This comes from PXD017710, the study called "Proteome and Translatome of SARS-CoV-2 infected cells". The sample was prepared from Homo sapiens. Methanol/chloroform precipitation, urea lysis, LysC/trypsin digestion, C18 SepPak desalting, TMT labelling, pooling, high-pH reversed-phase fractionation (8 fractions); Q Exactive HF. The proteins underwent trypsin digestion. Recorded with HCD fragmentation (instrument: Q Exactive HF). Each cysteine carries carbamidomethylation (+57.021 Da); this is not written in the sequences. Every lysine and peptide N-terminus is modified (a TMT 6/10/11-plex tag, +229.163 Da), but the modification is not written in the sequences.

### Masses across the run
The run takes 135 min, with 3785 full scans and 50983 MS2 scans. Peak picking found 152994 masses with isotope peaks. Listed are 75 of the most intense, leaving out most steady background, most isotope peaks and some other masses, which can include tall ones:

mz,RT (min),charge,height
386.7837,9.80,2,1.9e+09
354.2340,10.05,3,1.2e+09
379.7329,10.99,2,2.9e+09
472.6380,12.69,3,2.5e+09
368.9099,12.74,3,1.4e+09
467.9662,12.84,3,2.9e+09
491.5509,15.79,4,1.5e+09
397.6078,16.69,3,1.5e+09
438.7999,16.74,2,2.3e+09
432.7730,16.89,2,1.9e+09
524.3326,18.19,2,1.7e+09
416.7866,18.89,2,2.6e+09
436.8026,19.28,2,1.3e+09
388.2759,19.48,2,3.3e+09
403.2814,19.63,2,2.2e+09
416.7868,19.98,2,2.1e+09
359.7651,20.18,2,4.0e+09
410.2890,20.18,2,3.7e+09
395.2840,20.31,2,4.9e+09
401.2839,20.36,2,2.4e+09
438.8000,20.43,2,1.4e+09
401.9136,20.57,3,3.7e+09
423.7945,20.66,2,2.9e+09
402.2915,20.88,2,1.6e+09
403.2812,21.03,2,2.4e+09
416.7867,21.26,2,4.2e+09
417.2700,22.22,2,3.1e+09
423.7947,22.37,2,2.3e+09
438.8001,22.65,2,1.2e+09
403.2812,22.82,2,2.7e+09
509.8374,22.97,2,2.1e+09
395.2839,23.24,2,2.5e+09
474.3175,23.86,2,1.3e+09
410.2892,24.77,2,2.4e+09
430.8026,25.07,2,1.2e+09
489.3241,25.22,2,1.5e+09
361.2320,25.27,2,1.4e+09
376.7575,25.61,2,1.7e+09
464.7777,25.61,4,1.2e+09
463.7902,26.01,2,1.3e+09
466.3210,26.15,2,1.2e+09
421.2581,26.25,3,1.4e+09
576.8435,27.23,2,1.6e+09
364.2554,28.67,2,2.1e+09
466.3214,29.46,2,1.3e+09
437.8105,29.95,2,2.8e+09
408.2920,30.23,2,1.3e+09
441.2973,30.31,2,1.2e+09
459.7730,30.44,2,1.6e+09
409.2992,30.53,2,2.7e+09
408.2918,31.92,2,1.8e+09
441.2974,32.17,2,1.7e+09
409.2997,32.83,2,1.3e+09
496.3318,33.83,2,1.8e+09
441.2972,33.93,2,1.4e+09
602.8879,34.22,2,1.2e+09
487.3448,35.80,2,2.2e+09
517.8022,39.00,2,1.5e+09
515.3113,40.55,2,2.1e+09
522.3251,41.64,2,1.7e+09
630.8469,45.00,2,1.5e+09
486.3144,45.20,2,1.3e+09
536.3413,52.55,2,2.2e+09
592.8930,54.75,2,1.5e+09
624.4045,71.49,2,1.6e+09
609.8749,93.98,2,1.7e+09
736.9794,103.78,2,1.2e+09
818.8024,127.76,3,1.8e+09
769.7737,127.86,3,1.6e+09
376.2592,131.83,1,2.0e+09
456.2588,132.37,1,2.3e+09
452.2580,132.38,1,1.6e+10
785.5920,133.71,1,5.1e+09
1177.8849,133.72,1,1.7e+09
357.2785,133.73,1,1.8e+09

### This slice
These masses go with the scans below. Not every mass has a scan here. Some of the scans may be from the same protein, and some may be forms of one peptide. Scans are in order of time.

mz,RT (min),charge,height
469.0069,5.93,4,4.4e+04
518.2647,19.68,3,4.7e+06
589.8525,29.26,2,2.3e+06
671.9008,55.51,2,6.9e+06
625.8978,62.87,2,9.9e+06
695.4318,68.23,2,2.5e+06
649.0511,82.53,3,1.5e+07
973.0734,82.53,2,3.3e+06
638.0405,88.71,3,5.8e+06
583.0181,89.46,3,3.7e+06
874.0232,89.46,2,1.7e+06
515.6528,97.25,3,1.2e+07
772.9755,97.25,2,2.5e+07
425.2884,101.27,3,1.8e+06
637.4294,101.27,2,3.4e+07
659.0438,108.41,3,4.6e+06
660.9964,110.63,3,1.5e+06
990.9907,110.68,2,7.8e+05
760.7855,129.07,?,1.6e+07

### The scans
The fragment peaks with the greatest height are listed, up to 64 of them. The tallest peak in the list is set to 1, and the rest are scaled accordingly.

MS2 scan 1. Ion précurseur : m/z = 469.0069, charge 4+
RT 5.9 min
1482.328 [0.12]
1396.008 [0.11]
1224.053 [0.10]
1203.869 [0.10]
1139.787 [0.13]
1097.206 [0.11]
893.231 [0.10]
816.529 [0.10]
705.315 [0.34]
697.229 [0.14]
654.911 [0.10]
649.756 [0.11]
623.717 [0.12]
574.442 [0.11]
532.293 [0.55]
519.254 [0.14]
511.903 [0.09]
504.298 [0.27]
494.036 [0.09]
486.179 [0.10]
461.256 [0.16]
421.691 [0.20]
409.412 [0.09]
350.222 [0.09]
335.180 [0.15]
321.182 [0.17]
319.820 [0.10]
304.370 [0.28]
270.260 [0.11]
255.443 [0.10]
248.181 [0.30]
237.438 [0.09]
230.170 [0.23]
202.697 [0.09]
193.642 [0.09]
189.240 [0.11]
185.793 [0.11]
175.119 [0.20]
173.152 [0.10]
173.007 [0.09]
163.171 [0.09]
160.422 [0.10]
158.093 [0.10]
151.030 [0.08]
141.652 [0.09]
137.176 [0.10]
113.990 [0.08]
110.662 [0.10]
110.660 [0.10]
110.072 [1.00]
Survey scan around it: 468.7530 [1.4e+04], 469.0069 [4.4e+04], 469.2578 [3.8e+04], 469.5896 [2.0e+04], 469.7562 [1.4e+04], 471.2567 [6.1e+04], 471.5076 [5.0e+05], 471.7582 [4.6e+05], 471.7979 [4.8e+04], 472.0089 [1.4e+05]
Sequences that fit: unassigned

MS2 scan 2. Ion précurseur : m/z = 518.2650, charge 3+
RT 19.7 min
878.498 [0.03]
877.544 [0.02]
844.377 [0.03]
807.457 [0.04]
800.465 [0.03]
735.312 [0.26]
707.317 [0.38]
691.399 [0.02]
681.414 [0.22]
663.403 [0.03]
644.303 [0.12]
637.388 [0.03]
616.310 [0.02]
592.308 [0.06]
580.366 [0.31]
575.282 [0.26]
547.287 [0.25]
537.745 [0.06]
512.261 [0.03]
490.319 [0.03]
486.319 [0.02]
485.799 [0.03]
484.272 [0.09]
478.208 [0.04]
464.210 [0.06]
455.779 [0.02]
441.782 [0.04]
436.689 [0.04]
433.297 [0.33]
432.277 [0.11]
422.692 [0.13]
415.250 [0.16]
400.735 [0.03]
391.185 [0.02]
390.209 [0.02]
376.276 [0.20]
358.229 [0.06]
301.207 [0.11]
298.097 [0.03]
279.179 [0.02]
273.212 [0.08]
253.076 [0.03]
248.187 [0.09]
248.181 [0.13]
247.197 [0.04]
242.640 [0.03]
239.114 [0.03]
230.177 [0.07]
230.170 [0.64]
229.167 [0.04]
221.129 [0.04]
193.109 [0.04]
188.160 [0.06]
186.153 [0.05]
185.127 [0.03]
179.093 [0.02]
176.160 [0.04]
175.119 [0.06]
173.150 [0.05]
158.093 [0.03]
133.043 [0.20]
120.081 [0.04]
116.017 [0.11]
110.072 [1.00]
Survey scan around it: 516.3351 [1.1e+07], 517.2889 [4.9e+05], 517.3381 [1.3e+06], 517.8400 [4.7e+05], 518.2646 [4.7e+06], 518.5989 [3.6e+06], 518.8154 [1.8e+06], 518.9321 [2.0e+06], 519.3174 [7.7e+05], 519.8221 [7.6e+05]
Sequences that fit: {"AGGCCHTFGK": "99%"}
Source protein: All-trans-retinol 13,14-reductase (RETSAT, Q6NUM9)
Peaks accounted for:
* 110.07 = H immonium
* 120.08 = F immonium
* 133.04 = C(cam) immonium
* 230.17 = intact tag
* 239.11 = internal HT
* 273.21 = a1
* 298.10 = internal CH
* 301.21 = b1
* 358.23 = b2
* 376.28 = y1
* 400.74 = y5-18(2+)
* 415.25 = b3
* 433.30 = y2
* 436.69 = b6(2+)
* 478.21 = b7-18(2+)
* 512.26 = precursor-18(3+)
* 547.29 = a4
* 575.28 = b4
* 580.37 = y3
* 663.40 = y4-18
* 681.41 = y4
* 707.32 = a5
* 735.31 = b5
* 800.47 = y5-18

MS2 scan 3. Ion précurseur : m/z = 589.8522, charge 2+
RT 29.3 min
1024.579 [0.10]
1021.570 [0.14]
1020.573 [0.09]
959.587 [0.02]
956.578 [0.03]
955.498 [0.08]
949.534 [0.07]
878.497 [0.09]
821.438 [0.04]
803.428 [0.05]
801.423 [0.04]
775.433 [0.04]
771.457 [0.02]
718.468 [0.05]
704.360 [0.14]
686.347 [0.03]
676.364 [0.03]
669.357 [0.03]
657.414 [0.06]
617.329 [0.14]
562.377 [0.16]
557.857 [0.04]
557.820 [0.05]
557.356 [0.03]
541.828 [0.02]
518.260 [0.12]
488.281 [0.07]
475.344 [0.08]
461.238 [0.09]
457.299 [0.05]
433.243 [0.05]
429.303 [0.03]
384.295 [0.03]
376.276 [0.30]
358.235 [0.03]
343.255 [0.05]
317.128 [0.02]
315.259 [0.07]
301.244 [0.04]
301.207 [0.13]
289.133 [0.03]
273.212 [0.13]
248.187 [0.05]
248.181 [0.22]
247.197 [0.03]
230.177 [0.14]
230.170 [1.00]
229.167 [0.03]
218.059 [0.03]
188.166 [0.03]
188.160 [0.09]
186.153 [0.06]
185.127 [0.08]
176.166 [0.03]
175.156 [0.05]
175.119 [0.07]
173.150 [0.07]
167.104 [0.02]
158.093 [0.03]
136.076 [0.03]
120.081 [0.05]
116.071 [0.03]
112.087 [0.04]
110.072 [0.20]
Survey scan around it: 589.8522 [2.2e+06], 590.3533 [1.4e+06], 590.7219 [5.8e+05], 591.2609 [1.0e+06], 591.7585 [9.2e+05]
Sequences that fit: {"ACGVSVK": "99%"}
Source protein: All-trans-retinol 13,14-reductase (RETSAT, Q6NUM9)
Peaks accounted for:
* 230.17 = intact tag
* 273.21 = a1
* 301.21 = b1
* 317.13 = internal CGV
* 376.28 = y1
* 433.24 = a2
* 461.24 = b2
* 475.34 = y2
* 518.26 = b3
* 562.38 = y3
* 617.33 = b4
* 676.36 = a5
* 686.35 = b5-18
* 704.36 = b5
* 718.47 = y5
* 775.43 = a6
* 803.43 = b6
* 878.50 = y6

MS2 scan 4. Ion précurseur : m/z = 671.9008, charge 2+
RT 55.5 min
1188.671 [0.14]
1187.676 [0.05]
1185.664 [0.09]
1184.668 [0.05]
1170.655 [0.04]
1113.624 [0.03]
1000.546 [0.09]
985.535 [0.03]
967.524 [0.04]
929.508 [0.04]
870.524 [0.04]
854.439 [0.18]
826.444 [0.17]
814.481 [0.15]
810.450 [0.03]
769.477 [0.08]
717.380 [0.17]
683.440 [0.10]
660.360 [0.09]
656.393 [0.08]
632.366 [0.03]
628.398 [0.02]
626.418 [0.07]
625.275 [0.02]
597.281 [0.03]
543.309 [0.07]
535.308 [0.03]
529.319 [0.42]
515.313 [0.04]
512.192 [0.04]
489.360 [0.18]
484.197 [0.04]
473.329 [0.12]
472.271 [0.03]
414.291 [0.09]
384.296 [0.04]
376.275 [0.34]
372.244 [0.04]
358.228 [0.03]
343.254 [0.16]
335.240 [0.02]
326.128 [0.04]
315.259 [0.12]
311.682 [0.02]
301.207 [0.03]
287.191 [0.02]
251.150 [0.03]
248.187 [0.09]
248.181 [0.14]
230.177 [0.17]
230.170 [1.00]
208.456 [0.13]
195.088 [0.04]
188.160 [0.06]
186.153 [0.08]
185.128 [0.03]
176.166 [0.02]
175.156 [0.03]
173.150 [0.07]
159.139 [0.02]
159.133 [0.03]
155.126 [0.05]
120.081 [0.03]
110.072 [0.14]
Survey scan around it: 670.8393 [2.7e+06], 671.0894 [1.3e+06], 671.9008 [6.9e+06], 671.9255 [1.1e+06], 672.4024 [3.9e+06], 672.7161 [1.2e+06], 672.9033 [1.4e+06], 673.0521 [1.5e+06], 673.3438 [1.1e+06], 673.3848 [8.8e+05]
Sequences that fit: {"IADMGHLK": "99%"}
Source protein: Proliferating cell nuclear antigen (PCNA, P12004)
Peaks accounted for:
* 110.07 = H immonium
* 230.17 = intact tag
* 315.26 = a1
* 326.13 = internal MGH
* 343.25 = b1
* 376.28 = y1
* 414.29 = b2
* 489.36 = y2
* 529.32 = b3
* 626.42 = y3
* 632.37 = a4
* 660.36 = b4
* 683.44 = y4
* 717.38 = b5
* 814.48 = y5
* 826.44 = a6
* 854.44 = b6
* 929.51 = y6
* 967.52 = b7
* 1000.55 = y7

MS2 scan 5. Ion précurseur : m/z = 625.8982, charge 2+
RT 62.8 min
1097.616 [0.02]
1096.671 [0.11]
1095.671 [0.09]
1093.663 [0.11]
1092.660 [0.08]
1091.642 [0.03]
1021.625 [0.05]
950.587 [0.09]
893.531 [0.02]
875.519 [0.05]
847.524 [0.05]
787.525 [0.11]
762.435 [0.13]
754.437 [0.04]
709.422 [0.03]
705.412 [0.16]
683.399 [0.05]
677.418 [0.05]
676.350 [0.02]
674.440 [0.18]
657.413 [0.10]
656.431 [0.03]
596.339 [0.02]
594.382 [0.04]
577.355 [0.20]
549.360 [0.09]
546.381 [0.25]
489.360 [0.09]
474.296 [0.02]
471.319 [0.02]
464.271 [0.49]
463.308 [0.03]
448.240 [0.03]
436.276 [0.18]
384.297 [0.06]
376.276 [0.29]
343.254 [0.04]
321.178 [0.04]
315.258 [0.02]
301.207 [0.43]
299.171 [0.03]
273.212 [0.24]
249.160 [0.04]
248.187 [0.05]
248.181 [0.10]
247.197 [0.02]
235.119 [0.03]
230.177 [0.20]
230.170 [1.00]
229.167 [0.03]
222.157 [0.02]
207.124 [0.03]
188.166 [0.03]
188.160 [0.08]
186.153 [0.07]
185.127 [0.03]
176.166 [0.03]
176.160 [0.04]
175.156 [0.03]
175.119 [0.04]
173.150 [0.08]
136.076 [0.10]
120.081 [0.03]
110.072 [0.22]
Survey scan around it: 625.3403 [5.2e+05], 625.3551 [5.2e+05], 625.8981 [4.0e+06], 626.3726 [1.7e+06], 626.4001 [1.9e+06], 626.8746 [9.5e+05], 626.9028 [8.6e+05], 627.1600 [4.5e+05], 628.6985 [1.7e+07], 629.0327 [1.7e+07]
Sequences that fit: {"AYIQGLK": "99%"}
Source protein: All-trans-retinol 13,14-reductase (RETSAT, Q6NUM9)
Peaks accounted for:
* 136.08 = Y immonium
* 230.17 = intact tag
* 273.21 = a1
* 299.17 = internal IQG
* 301.21 = b1
* 376.28 = y1
* 436.28 = a2
* 464.27 = b2
* 489.36 = y2
* 546.38 = y3
* 549.36 = a3
* 577.36 = b3
* 656.43 = y4-18
* 657.41 = y4-17
* 674.44 = y4
* 677.42 = a4
* 705.41 = b4
* 762.44 = b5
* 787.53 = y5
* 847.52 = a6
* 875.52 = b6
* 950.59 = y6

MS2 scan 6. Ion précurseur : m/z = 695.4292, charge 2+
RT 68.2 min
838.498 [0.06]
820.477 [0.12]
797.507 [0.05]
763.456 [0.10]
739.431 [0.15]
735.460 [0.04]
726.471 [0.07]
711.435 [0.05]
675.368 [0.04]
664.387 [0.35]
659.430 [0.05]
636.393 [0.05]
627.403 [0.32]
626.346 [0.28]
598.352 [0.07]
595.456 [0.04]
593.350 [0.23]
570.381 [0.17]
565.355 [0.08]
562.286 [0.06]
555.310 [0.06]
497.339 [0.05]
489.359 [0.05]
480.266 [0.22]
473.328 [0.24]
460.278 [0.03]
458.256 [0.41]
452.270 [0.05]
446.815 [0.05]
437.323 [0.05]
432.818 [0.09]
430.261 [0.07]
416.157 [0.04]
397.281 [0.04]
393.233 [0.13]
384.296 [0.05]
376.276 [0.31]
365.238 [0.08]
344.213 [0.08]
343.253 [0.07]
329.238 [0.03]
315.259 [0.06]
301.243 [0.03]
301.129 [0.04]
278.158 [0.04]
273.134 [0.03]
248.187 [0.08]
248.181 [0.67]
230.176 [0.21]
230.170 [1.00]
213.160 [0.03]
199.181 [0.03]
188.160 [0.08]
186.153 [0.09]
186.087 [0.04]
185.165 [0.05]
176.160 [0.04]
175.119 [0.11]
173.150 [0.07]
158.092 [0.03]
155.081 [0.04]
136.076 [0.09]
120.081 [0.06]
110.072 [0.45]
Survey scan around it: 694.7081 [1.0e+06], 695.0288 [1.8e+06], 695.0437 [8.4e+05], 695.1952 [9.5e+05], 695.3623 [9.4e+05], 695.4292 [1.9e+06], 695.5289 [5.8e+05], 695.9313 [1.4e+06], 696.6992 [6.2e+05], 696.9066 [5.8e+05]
Sequences that fit: {"YSLAVGPPK": "99%"}
Source protein: Protein SPT2 homolog (SPTY2D1, Q68D10)
Peaks accounted for:
* 136.08 = Y immonium
* 230.17 = intact tag
* 365.24 = a1
* 376.28 = y1
* 393.23 = b1
* 452.27 = a2
* 473.33 = y2
* 480.27 = b2
* 565.36 = a3
* 570.38 = y3
* 593.35 = b3
* 627.40 = y4
* 636.39 = a4
* 664.39 = b4
* 726.47 = y5
* 735.46 = a5
* 763.46 = b5
* 797.51 = y6
* 820.48 = b6

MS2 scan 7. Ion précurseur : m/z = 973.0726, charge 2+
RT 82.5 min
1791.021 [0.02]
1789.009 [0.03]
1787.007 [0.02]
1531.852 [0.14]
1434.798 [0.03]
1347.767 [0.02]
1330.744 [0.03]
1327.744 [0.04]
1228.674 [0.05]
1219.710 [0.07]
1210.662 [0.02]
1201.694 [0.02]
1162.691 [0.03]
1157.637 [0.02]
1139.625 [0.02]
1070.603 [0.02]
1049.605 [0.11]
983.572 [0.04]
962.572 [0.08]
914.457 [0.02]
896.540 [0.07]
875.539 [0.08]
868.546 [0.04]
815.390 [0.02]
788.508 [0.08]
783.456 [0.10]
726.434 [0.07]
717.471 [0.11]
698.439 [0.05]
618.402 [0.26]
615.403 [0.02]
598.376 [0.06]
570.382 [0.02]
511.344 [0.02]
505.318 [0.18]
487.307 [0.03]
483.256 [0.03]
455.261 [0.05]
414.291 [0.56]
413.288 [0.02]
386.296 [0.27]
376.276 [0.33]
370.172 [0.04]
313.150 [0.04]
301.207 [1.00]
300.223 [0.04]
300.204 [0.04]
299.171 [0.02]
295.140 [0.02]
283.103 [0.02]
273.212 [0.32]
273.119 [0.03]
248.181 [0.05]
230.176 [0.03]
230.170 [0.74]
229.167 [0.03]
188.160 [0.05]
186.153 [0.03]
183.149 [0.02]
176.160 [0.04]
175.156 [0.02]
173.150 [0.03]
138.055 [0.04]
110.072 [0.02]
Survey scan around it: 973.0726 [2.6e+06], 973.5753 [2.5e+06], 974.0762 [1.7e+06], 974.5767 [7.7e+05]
Sequences that fit: {"ALPSQGLSSSAVLEK": "99%"}
Source protein: Sphingosine-1-phosphate lyase 1 (SGPL1, O95470)
Peaks accounted for:
* 230.17 = intact tag
* 273.12 = internal SQG
* 273.21 = a1
* 295.14 = internal PSQ-18
* 299.17 = internal QGL
* 301.21 = b1
* 313.15 = internal PSQ
* 370.17 = internal PSQG
* 376.28 = y1
* 386.30 = a2
* 414.29 = b2
* 483.26 = internal PSQGL
* 487.31 = y2-18
* 505.32 = y2
* 511.34 = b3
* 570.38 = a4
* 598.38 = b4
* 618.40 = y3
* 698.44 = a5
* 717.47 = y4
* 726.43 = b5
* 783.46 = b6
* 788.51 = y5
* 868.55 = a7
* 875.54 = y6
* 896.54 = b7
* 962.57 = y7
* 983.57 = b8
* 1049.61 = y8
* 1070.60 = b9
* 1139.63 = b10-18
* 1157.64 = b10
* 1162.69 = y9
* 1201.69 = y10-18
* 1210.66 = b11-18
* 1219.71 = y10
* 1228.67 = b11
* 1327.74 = b12
* 1330.74 = y11-17
* 1347.77 = y11
* 1434.80 = y12
* 1531.85 = y13

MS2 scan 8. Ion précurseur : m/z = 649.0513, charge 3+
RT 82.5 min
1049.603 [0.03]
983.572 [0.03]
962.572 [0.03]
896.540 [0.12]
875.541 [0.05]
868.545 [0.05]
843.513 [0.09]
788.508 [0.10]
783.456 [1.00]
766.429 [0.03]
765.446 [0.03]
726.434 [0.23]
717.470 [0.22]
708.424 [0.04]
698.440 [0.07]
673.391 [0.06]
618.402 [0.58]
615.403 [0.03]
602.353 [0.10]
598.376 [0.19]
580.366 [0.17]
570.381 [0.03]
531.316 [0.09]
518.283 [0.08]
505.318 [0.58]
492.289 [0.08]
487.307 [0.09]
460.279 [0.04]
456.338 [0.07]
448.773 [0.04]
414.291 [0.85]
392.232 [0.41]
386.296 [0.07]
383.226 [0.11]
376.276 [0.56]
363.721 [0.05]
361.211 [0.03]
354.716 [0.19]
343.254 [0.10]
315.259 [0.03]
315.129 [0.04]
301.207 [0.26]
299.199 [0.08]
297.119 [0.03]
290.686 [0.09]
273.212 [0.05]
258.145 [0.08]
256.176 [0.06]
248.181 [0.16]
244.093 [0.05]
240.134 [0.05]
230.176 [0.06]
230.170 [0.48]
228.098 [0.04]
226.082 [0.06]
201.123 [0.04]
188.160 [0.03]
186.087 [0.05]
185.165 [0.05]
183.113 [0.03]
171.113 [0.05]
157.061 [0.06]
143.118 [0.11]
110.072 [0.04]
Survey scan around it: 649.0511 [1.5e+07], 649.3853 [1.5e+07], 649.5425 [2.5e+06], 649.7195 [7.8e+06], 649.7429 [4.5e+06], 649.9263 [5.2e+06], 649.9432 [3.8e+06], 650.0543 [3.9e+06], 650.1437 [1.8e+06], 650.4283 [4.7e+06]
Same neutral mass as scan 7, in a different charge state and at about the same time. Shared peaks include scan 7's y1, y2, y3, y4, y5, y6, y7 and y8.
Sequences that fit: {"ALPSQGLSSSAVLEK": "99%"}
Source protein: Sphingosine-1-phosphate lyase 1 (SGPL1, O95470)
Peaks accounted for:
* 143.12 = internal GL-28
* 171.11 = internal GL
* 183.11 = internal LS-18
* 186.09 = internal QG
* 201.12 = internal LS
* 230.17 = intact tag
* 240.13 = internal GLS-18
* 258.15 = internal GLS
* 273.21 = a1
* 301.21 = b1
* 376.28 = y1
* 386.30 = a2
* 414.29 = b2
* 487.31 = y2-18
* 505.32 = y2
* 570.38 = a4
* 580.37 = b4-18
* 598.38 = b4
* 618.40 = y3
* 698.44 = a5
* 708.42 = b5-18
* 717.47 = y4
* 726.43 = b5
* 765.45 = b6-18
* 766.43 = y13(2+)
* 783.46 = b6
* 788.51 = y5
* 868.55 = a7
* 875.54 = y6
* 896.54 = b7
* 962.57 = y7
* 983.57 = b8
* 1049.60 = y8

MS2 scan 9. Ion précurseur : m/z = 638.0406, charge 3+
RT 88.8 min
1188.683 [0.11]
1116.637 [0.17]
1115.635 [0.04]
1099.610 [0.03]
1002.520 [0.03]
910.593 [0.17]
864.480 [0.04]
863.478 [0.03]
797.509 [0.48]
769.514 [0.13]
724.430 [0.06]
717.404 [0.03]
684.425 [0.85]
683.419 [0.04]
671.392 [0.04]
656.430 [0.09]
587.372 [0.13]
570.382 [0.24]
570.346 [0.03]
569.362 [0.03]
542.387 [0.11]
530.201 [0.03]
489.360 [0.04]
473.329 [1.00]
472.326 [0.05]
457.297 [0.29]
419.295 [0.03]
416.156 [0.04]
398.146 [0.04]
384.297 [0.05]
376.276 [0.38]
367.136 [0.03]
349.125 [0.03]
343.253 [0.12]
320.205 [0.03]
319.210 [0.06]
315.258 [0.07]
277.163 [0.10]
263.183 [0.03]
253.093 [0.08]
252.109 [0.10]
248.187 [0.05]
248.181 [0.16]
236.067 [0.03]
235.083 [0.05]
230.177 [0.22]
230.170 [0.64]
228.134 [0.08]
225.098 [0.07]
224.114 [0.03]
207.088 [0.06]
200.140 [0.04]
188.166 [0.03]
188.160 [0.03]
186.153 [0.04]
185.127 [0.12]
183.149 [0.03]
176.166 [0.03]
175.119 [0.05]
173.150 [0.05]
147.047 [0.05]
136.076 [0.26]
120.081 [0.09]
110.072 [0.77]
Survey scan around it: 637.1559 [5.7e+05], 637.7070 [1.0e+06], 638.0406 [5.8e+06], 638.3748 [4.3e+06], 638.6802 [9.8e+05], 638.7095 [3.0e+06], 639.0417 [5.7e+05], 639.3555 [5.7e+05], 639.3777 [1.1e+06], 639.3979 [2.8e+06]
Sequences that fit: {"INLNLIYDHNPK": "99%"}
Source protein: Elongator complex protein 1 (ELP1, O95163)
Peaks accounted for:
* 110.07 = H immonium
* 136.08 = Y immonium
* 200.14 = internal NL-28
* 224.11 = internal HN-28
* 225.10 = internal DH-28
* 228.13 = internal NL
* 230.17 = intact tag
* 252.11 = internal HN
* 253.09 = internal DH
* 315.26 = a1
* 343.25 = b1
* 367.14 = internal DHN
* 376.28 = y1
* 416.16 = internal YDH
* 457.30 = b2
* 473.33 = y2
* 530.20 = internal YDHN
* 542.39 = a3
* 569.36 = y3-18
* 570.35 = y3-17
* 570.38 = b3
* 587.37 = y3
* 656.43 = a4
* 684.43 = b4
* 724.43 = y4
* 769.51 = a5
* 797.51 = b5
* 910.59 = b6
* 1002.52 = y6
* 1188.68 = b8

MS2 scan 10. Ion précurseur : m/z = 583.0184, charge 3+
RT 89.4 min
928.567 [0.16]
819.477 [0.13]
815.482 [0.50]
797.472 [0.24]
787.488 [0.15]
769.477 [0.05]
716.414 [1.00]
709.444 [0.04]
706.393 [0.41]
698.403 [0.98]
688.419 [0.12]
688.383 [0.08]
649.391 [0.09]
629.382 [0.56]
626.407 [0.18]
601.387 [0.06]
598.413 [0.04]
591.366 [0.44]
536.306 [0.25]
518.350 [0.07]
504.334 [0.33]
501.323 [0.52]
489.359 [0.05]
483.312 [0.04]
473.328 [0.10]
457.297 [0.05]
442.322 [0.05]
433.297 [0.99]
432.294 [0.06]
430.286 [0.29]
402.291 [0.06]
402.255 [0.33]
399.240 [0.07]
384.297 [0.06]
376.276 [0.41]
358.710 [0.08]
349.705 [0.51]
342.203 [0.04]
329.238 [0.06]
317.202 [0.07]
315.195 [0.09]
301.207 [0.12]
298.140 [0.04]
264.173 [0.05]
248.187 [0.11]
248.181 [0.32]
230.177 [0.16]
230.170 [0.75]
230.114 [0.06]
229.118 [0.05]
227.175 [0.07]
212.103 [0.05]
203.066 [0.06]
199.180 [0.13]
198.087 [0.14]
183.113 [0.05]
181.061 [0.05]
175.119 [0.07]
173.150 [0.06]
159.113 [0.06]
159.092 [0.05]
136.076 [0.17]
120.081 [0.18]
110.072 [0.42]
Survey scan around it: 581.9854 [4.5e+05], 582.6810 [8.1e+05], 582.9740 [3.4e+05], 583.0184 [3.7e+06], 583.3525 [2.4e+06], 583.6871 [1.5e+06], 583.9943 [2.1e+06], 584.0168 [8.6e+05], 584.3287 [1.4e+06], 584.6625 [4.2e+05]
Sequences that fit: {"ATVQSVLLDSAGK": "99%"}
Source protein: All-trans-retinol 13,14-reductase (RETSAT, Q6NUM9)
Peaks accounted for:
* 199.18 = internal LL-28
* 203.07 = internal DS
* 227.18 = internal LL
* 229.12 = internal LD
* 230.17 = intact tag
* 301.21 = b1
* 342.20 = internal LLD
* 376.28 = y1
* 402.26 = b2
* 433.30 = y2
* 473.33 = a3
* 483.31 = b3-18
* 501.32 = b3
* 504.33 = y3
* 591.37 = y4
* 601.39 = a4
* 629.38 = b4
* 688.38 = y5-18
* 688.42 = a5
* 698.40 = b5-18
* 706.39 = y5
* 716.41 = b5
* 787.49 = a6
* 797.47 = b6-18
* 815.48 = b6
* 819.48 = y6
* 928.57 = b7

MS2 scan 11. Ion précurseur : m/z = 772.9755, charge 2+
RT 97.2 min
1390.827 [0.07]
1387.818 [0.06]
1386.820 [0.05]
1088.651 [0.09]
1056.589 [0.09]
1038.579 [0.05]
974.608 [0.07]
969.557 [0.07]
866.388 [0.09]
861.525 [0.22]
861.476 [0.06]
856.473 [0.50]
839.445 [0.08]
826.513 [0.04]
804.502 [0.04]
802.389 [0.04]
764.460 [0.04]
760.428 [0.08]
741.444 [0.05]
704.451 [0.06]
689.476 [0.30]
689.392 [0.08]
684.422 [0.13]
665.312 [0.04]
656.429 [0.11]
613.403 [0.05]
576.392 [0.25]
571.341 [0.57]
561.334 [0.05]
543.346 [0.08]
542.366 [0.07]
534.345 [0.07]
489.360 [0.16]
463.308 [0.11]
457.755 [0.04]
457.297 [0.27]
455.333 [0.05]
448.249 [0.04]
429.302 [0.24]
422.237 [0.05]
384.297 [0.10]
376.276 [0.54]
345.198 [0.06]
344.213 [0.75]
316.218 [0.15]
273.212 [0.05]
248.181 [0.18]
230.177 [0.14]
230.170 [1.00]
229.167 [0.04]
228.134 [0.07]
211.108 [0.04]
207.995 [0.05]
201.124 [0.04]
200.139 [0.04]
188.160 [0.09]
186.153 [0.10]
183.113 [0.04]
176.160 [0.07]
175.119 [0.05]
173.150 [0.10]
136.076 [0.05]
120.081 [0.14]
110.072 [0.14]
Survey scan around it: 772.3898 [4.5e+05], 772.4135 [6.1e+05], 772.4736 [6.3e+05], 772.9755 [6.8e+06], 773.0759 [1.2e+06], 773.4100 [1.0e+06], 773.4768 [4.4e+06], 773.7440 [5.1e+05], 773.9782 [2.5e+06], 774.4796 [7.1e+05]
Sequences that fit: {"NINIGDISIK": "99%"}
Source protein: AP-3 complex subunit sigma-1 (AP3S1, Q92572)
Peaks accounted for:
* 183.11 = internal IS-18
* 200.14 = internal IN-28
* 201.12 = internal IS
* 228.13 = internal IN
* 230.17 = intact tag
* 316.22 = a1
* 344.21 = b1
* 376.28 = y1
* 429.30 = a2
* 457.30 = b2
* 489.36 = y2
* 543.35 = a3
* 571.34 = b3
* 576.39 = y3
* 656.43 = a4
* 684.42 = b4
* 689.48 = y4
* 741.44 = b5
* 764.46 = precursor-17(2+)
* 804.50 = y5
* 839.45 = b6-17
* 856.47 = b6
* 861.53 = y6
* 969.56 = b7
* 974.61 = y7
* 1038.58 = b8-18
* 1056.59 = b8
* 1088.65 = y8

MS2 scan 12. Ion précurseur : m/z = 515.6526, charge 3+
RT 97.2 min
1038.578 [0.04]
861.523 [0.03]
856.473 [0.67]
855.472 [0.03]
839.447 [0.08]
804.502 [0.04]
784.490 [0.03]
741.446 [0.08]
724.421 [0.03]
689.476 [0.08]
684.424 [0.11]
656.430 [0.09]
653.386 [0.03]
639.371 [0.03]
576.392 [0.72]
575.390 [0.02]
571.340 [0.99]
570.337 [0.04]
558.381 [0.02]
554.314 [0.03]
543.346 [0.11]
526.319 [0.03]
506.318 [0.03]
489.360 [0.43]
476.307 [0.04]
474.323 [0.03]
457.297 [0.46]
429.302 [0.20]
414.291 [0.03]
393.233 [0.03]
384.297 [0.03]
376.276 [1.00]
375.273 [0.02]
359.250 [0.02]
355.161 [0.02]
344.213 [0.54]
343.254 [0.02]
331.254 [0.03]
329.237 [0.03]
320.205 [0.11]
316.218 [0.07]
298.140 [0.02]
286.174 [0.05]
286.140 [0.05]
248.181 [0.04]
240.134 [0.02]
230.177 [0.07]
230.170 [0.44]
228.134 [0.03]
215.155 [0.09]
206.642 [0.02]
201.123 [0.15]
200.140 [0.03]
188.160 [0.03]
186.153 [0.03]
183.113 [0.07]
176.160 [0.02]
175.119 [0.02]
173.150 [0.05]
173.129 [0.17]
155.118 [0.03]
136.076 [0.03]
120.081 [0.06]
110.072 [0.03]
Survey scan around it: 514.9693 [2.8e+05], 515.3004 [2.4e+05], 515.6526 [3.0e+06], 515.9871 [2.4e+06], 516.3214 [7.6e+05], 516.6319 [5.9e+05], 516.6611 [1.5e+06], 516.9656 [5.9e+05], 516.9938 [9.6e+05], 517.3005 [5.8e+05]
The same neutral mass as scan 11, in a different charge state and at about the same time. Shared peaks include scan 11's b5, b6, y1, y2, y3, y4, y5 and y6.
Sequences that fit: {"NINIGDISIK": "99%"}
Source protein: AP-3 complex subunit sigma-1 (AP3S1, Q92572)
Peaks accounted for:
* 173.13 = internal IS-28
* 183.11 = internal IS-18
* 200.14 = internal IN-28
* 201.12 = internal IS
* 228.13 = internal IN
* 230.17 = intact tag
* 286.14 = internal IGD
* 316.22 = a1
* 344.21 = b1
* 359.25 = y1-17
* 376.28 = y1
* 429.30 = a2
* 457.30 = b2
* 489.36 = y2
* 543.35 = a3
* 554.31 = b3-17
* 558.38 = y3-18
* 571.34 = b3
* 576.39 = y3
* 656.43 = a4
* 684.42 = b4
* 689.48 = y4
* 724.42 = b5-17
* 741.45 = b5
* 804.50 = y5
* 839.45 = b6-17
* 856.47 = b6
* 861.52 = y6
* 1038.58 = b8-18

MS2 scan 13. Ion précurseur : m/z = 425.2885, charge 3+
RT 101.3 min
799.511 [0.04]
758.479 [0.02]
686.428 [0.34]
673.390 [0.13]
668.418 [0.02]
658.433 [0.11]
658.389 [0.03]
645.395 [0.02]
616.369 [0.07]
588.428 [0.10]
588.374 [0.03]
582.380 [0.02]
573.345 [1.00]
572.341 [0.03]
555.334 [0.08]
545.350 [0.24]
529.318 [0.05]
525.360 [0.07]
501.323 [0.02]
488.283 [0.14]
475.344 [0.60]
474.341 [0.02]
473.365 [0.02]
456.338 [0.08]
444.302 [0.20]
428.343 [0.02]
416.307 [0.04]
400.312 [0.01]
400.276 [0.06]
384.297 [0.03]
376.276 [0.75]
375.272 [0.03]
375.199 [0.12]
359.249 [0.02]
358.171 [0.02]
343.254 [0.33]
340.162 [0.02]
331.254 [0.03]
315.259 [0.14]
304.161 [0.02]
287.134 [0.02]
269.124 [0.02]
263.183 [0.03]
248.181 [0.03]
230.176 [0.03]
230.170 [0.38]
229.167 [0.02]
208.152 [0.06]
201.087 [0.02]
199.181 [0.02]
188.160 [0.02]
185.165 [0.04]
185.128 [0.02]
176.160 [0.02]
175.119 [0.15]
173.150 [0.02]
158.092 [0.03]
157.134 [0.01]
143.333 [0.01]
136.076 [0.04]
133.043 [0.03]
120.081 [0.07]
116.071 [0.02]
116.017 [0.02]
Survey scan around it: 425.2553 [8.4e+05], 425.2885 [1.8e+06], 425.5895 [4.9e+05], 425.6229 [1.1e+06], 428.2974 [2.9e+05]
Sequences that fit: {"LTELLVK": "99%"}
Source protein: Sphingosine-1-phosphate lyase 1 (SGPL1, O95470)
Peaks accounted for:
* 230.17 = intact tag
* 315.26 = a1
* 343.25 = b1
* 359.25 = y1-17
* 376.28 = y1
* 416.31 = a2
* 444.30 = b2
* 475.34 = y2
* 545.35 = a3
* 555.33 = b3-18
* 573.35 = b3
* 588.43 = y3
* 658.43 = a4
* 668.42 = b4-18
* 686.43 = b4
* 799.51 = b5
Likely also present: LLCGLLAER/3 at m/z 425.26, with y1 175.12, y2 304.16, y3 375.20, b2 456.34, y4 488.28, b3 616.37, y6 658.39, b4 673.39

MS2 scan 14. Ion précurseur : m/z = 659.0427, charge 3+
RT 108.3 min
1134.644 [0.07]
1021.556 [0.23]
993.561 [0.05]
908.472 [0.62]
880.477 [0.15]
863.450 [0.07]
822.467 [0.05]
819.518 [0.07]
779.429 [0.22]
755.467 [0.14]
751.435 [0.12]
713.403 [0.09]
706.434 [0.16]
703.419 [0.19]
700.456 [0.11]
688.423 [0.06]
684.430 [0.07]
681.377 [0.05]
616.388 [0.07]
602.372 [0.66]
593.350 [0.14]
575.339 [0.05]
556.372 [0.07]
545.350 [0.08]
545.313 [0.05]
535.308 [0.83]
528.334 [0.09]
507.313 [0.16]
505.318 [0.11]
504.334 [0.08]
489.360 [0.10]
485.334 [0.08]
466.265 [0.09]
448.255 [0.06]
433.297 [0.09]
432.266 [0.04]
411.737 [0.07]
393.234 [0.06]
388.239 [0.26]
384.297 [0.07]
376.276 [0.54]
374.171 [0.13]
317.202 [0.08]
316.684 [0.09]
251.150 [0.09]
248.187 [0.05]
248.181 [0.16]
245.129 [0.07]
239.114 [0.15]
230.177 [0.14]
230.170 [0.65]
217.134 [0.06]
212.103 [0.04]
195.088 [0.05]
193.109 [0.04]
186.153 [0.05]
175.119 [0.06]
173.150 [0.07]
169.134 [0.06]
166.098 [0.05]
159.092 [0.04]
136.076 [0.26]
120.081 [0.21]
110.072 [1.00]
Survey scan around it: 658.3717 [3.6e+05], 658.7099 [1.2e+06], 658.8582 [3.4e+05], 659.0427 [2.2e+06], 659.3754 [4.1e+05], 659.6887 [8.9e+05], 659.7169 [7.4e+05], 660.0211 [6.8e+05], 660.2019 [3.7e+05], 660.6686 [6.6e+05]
Sequences that fit: {"TTIACSLGELPNLK": "60%", "KMTTFEYLINTR": "5%"}
Source protein: HAUS augmin-like complex subunit 6 (HAUS6, Q7Z4H7), if the peptide is right
Peaks accounted for, taking the likeliest candidate:
* 230.17 = intact tag
* 376.28 = y1
* 432.27 = b2
* 489.36 = y2
* 545.35 = b3
* 616.39 = b4
* 700.46 = y4
* 863.45 = b6

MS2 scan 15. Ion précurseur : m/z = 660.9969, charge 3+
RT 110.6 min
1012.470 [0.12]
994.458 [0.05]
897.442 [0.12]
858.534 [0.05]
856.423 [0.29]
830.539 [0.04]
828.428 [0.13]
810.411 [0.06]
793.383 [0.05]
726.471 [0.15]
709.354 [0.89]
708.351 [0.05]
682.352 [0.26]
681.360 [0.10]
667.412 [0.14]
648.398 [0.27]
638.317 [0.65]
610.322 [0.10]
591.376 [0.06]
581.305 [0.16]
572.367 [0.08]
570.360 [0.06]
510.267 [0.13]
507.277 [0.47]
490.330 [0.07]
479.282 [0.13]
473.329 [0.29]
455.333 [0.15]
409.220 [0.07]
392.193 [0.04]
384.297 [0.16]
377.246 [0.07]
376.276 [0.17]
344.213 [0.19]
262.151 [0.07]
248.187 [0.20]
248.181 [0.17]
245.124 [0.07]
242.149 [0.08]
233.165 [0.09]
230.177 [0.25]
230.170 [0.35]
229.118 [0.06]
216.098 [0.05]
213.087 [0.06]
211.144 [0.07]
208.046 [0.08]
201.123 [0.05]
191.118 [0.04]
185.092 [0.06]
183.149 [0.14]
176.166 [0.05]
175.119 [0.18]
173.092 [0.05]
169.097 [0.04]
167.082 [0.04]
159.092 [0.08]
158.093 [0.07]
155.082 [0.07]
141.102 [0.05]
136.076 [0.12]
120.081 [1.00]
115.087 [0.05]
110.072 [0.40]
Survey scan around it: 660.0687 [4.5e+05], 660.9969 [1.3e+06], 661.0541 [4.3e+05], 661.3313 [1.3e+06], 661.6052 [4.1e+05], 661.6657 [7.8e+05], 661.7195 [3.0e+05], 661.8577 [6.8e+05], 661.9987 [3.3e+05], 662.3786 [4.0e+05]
Sequences that fit: {"NYMAFLDSQTATFSR": "99%"}
Source protein: Elongator complex protein 1 (ELP1, O95163)
Peaks accounted for:
* 120.08 = F immonium
* 136.08 = Y immonium
* 155.08 = internal TA-18
* 158.09 = y1-17
* 173.09 = internal TA
* 175.12 = y1
* 201.12 = internal LD-28
* 216.10 = internal SQ
* 229.12 = internal LD
* 230.17 = intact tag
* 245.12 = y2-17
* 262.15 = y2
* 344.21 = b1
* 392.19 = y3-17
* 409.22 = y3
* 479.28 = a2
* 507.28 = b2
* 510.27 = y4
* 581.31 = y5
* 610.32 = a3
* 638.32 = b3
* 681.36 = a4
* 682.35 = y6
* 709.35 = b4
* 793.38 = y7-17
* 810.41 = y7
* 828.43 = a5
* 856.42 = b5
* 897.44 = y8
* 994.46 = y9-18
* 1012.47 = y9

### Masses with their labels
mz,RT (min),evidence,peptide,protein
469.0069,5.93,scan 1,not assigned,-
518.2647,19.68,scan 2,AGGCCHTFGK,RETSAT
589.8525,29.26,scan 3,ACGVSVK,RETSAT
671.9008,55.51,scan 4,IADMGHLK,PCNA
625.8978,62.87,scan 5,AYIQGLK,RETSAT
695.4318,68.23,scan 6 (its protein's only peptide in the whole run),YSLAVGPPK,SPTY2D1 (rests on one peptide)
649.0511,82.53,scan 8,ALPSQGLSSSAVLEK,SGPL1
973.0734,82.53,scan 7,ALPSQGLSSSAVLEK,SGPL1
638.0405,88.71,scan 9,INLNLIYDHNPK,ELP1
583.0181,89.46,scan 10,ATVQSVLLDSAGK,RETSAT
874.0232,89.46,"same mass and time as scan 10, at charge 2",ATVQSVLLDSAGK,RETSAT
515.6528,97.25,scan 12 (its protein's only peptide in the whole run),NINIGDISIK,AP3S1 (rests on one peptide)
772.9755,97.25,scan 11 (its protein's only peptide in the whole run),NINIGDISIK,AP3S1 (rests on one peptide)
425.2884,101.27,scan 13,LTELLVK,SGPL1
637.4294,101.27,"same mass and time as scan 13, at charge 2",LTELLVK,SGPL1
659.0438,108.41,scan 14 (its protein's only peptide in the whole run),TTIACSLGELPNLK (uncertain),"HAUS6, if the peptide is right (rests on one peptide)"
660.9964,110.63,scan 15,NYMAFLDSQTATFSR,ELP1
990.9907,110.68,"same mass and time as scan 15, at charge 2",NYMAFLDSQTATFSR,ELP1
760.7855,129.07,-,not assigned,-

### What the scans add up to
- Scans 2, 3, 5 and 10: 4 peptides of All-trans-retinol 13,14-reductase (RETSAT, Q6NUM9). These scans cover residues 102-111, 175-181 and 318-337 of its 610 residues.
- Scans 7, 8 and 13: 2 peptides of Sphingosine-1-phosphate lyase 1 (SGPL1, O95470). These scans cover residues 115-129 and 156-162 of its 568 residues.
- Scans 9 and 15: 2 peptides of Elongator complex protein 1 (ELP1, O95163). These scans cover residues 750-761 and 1119-1133 of its 1332 residues.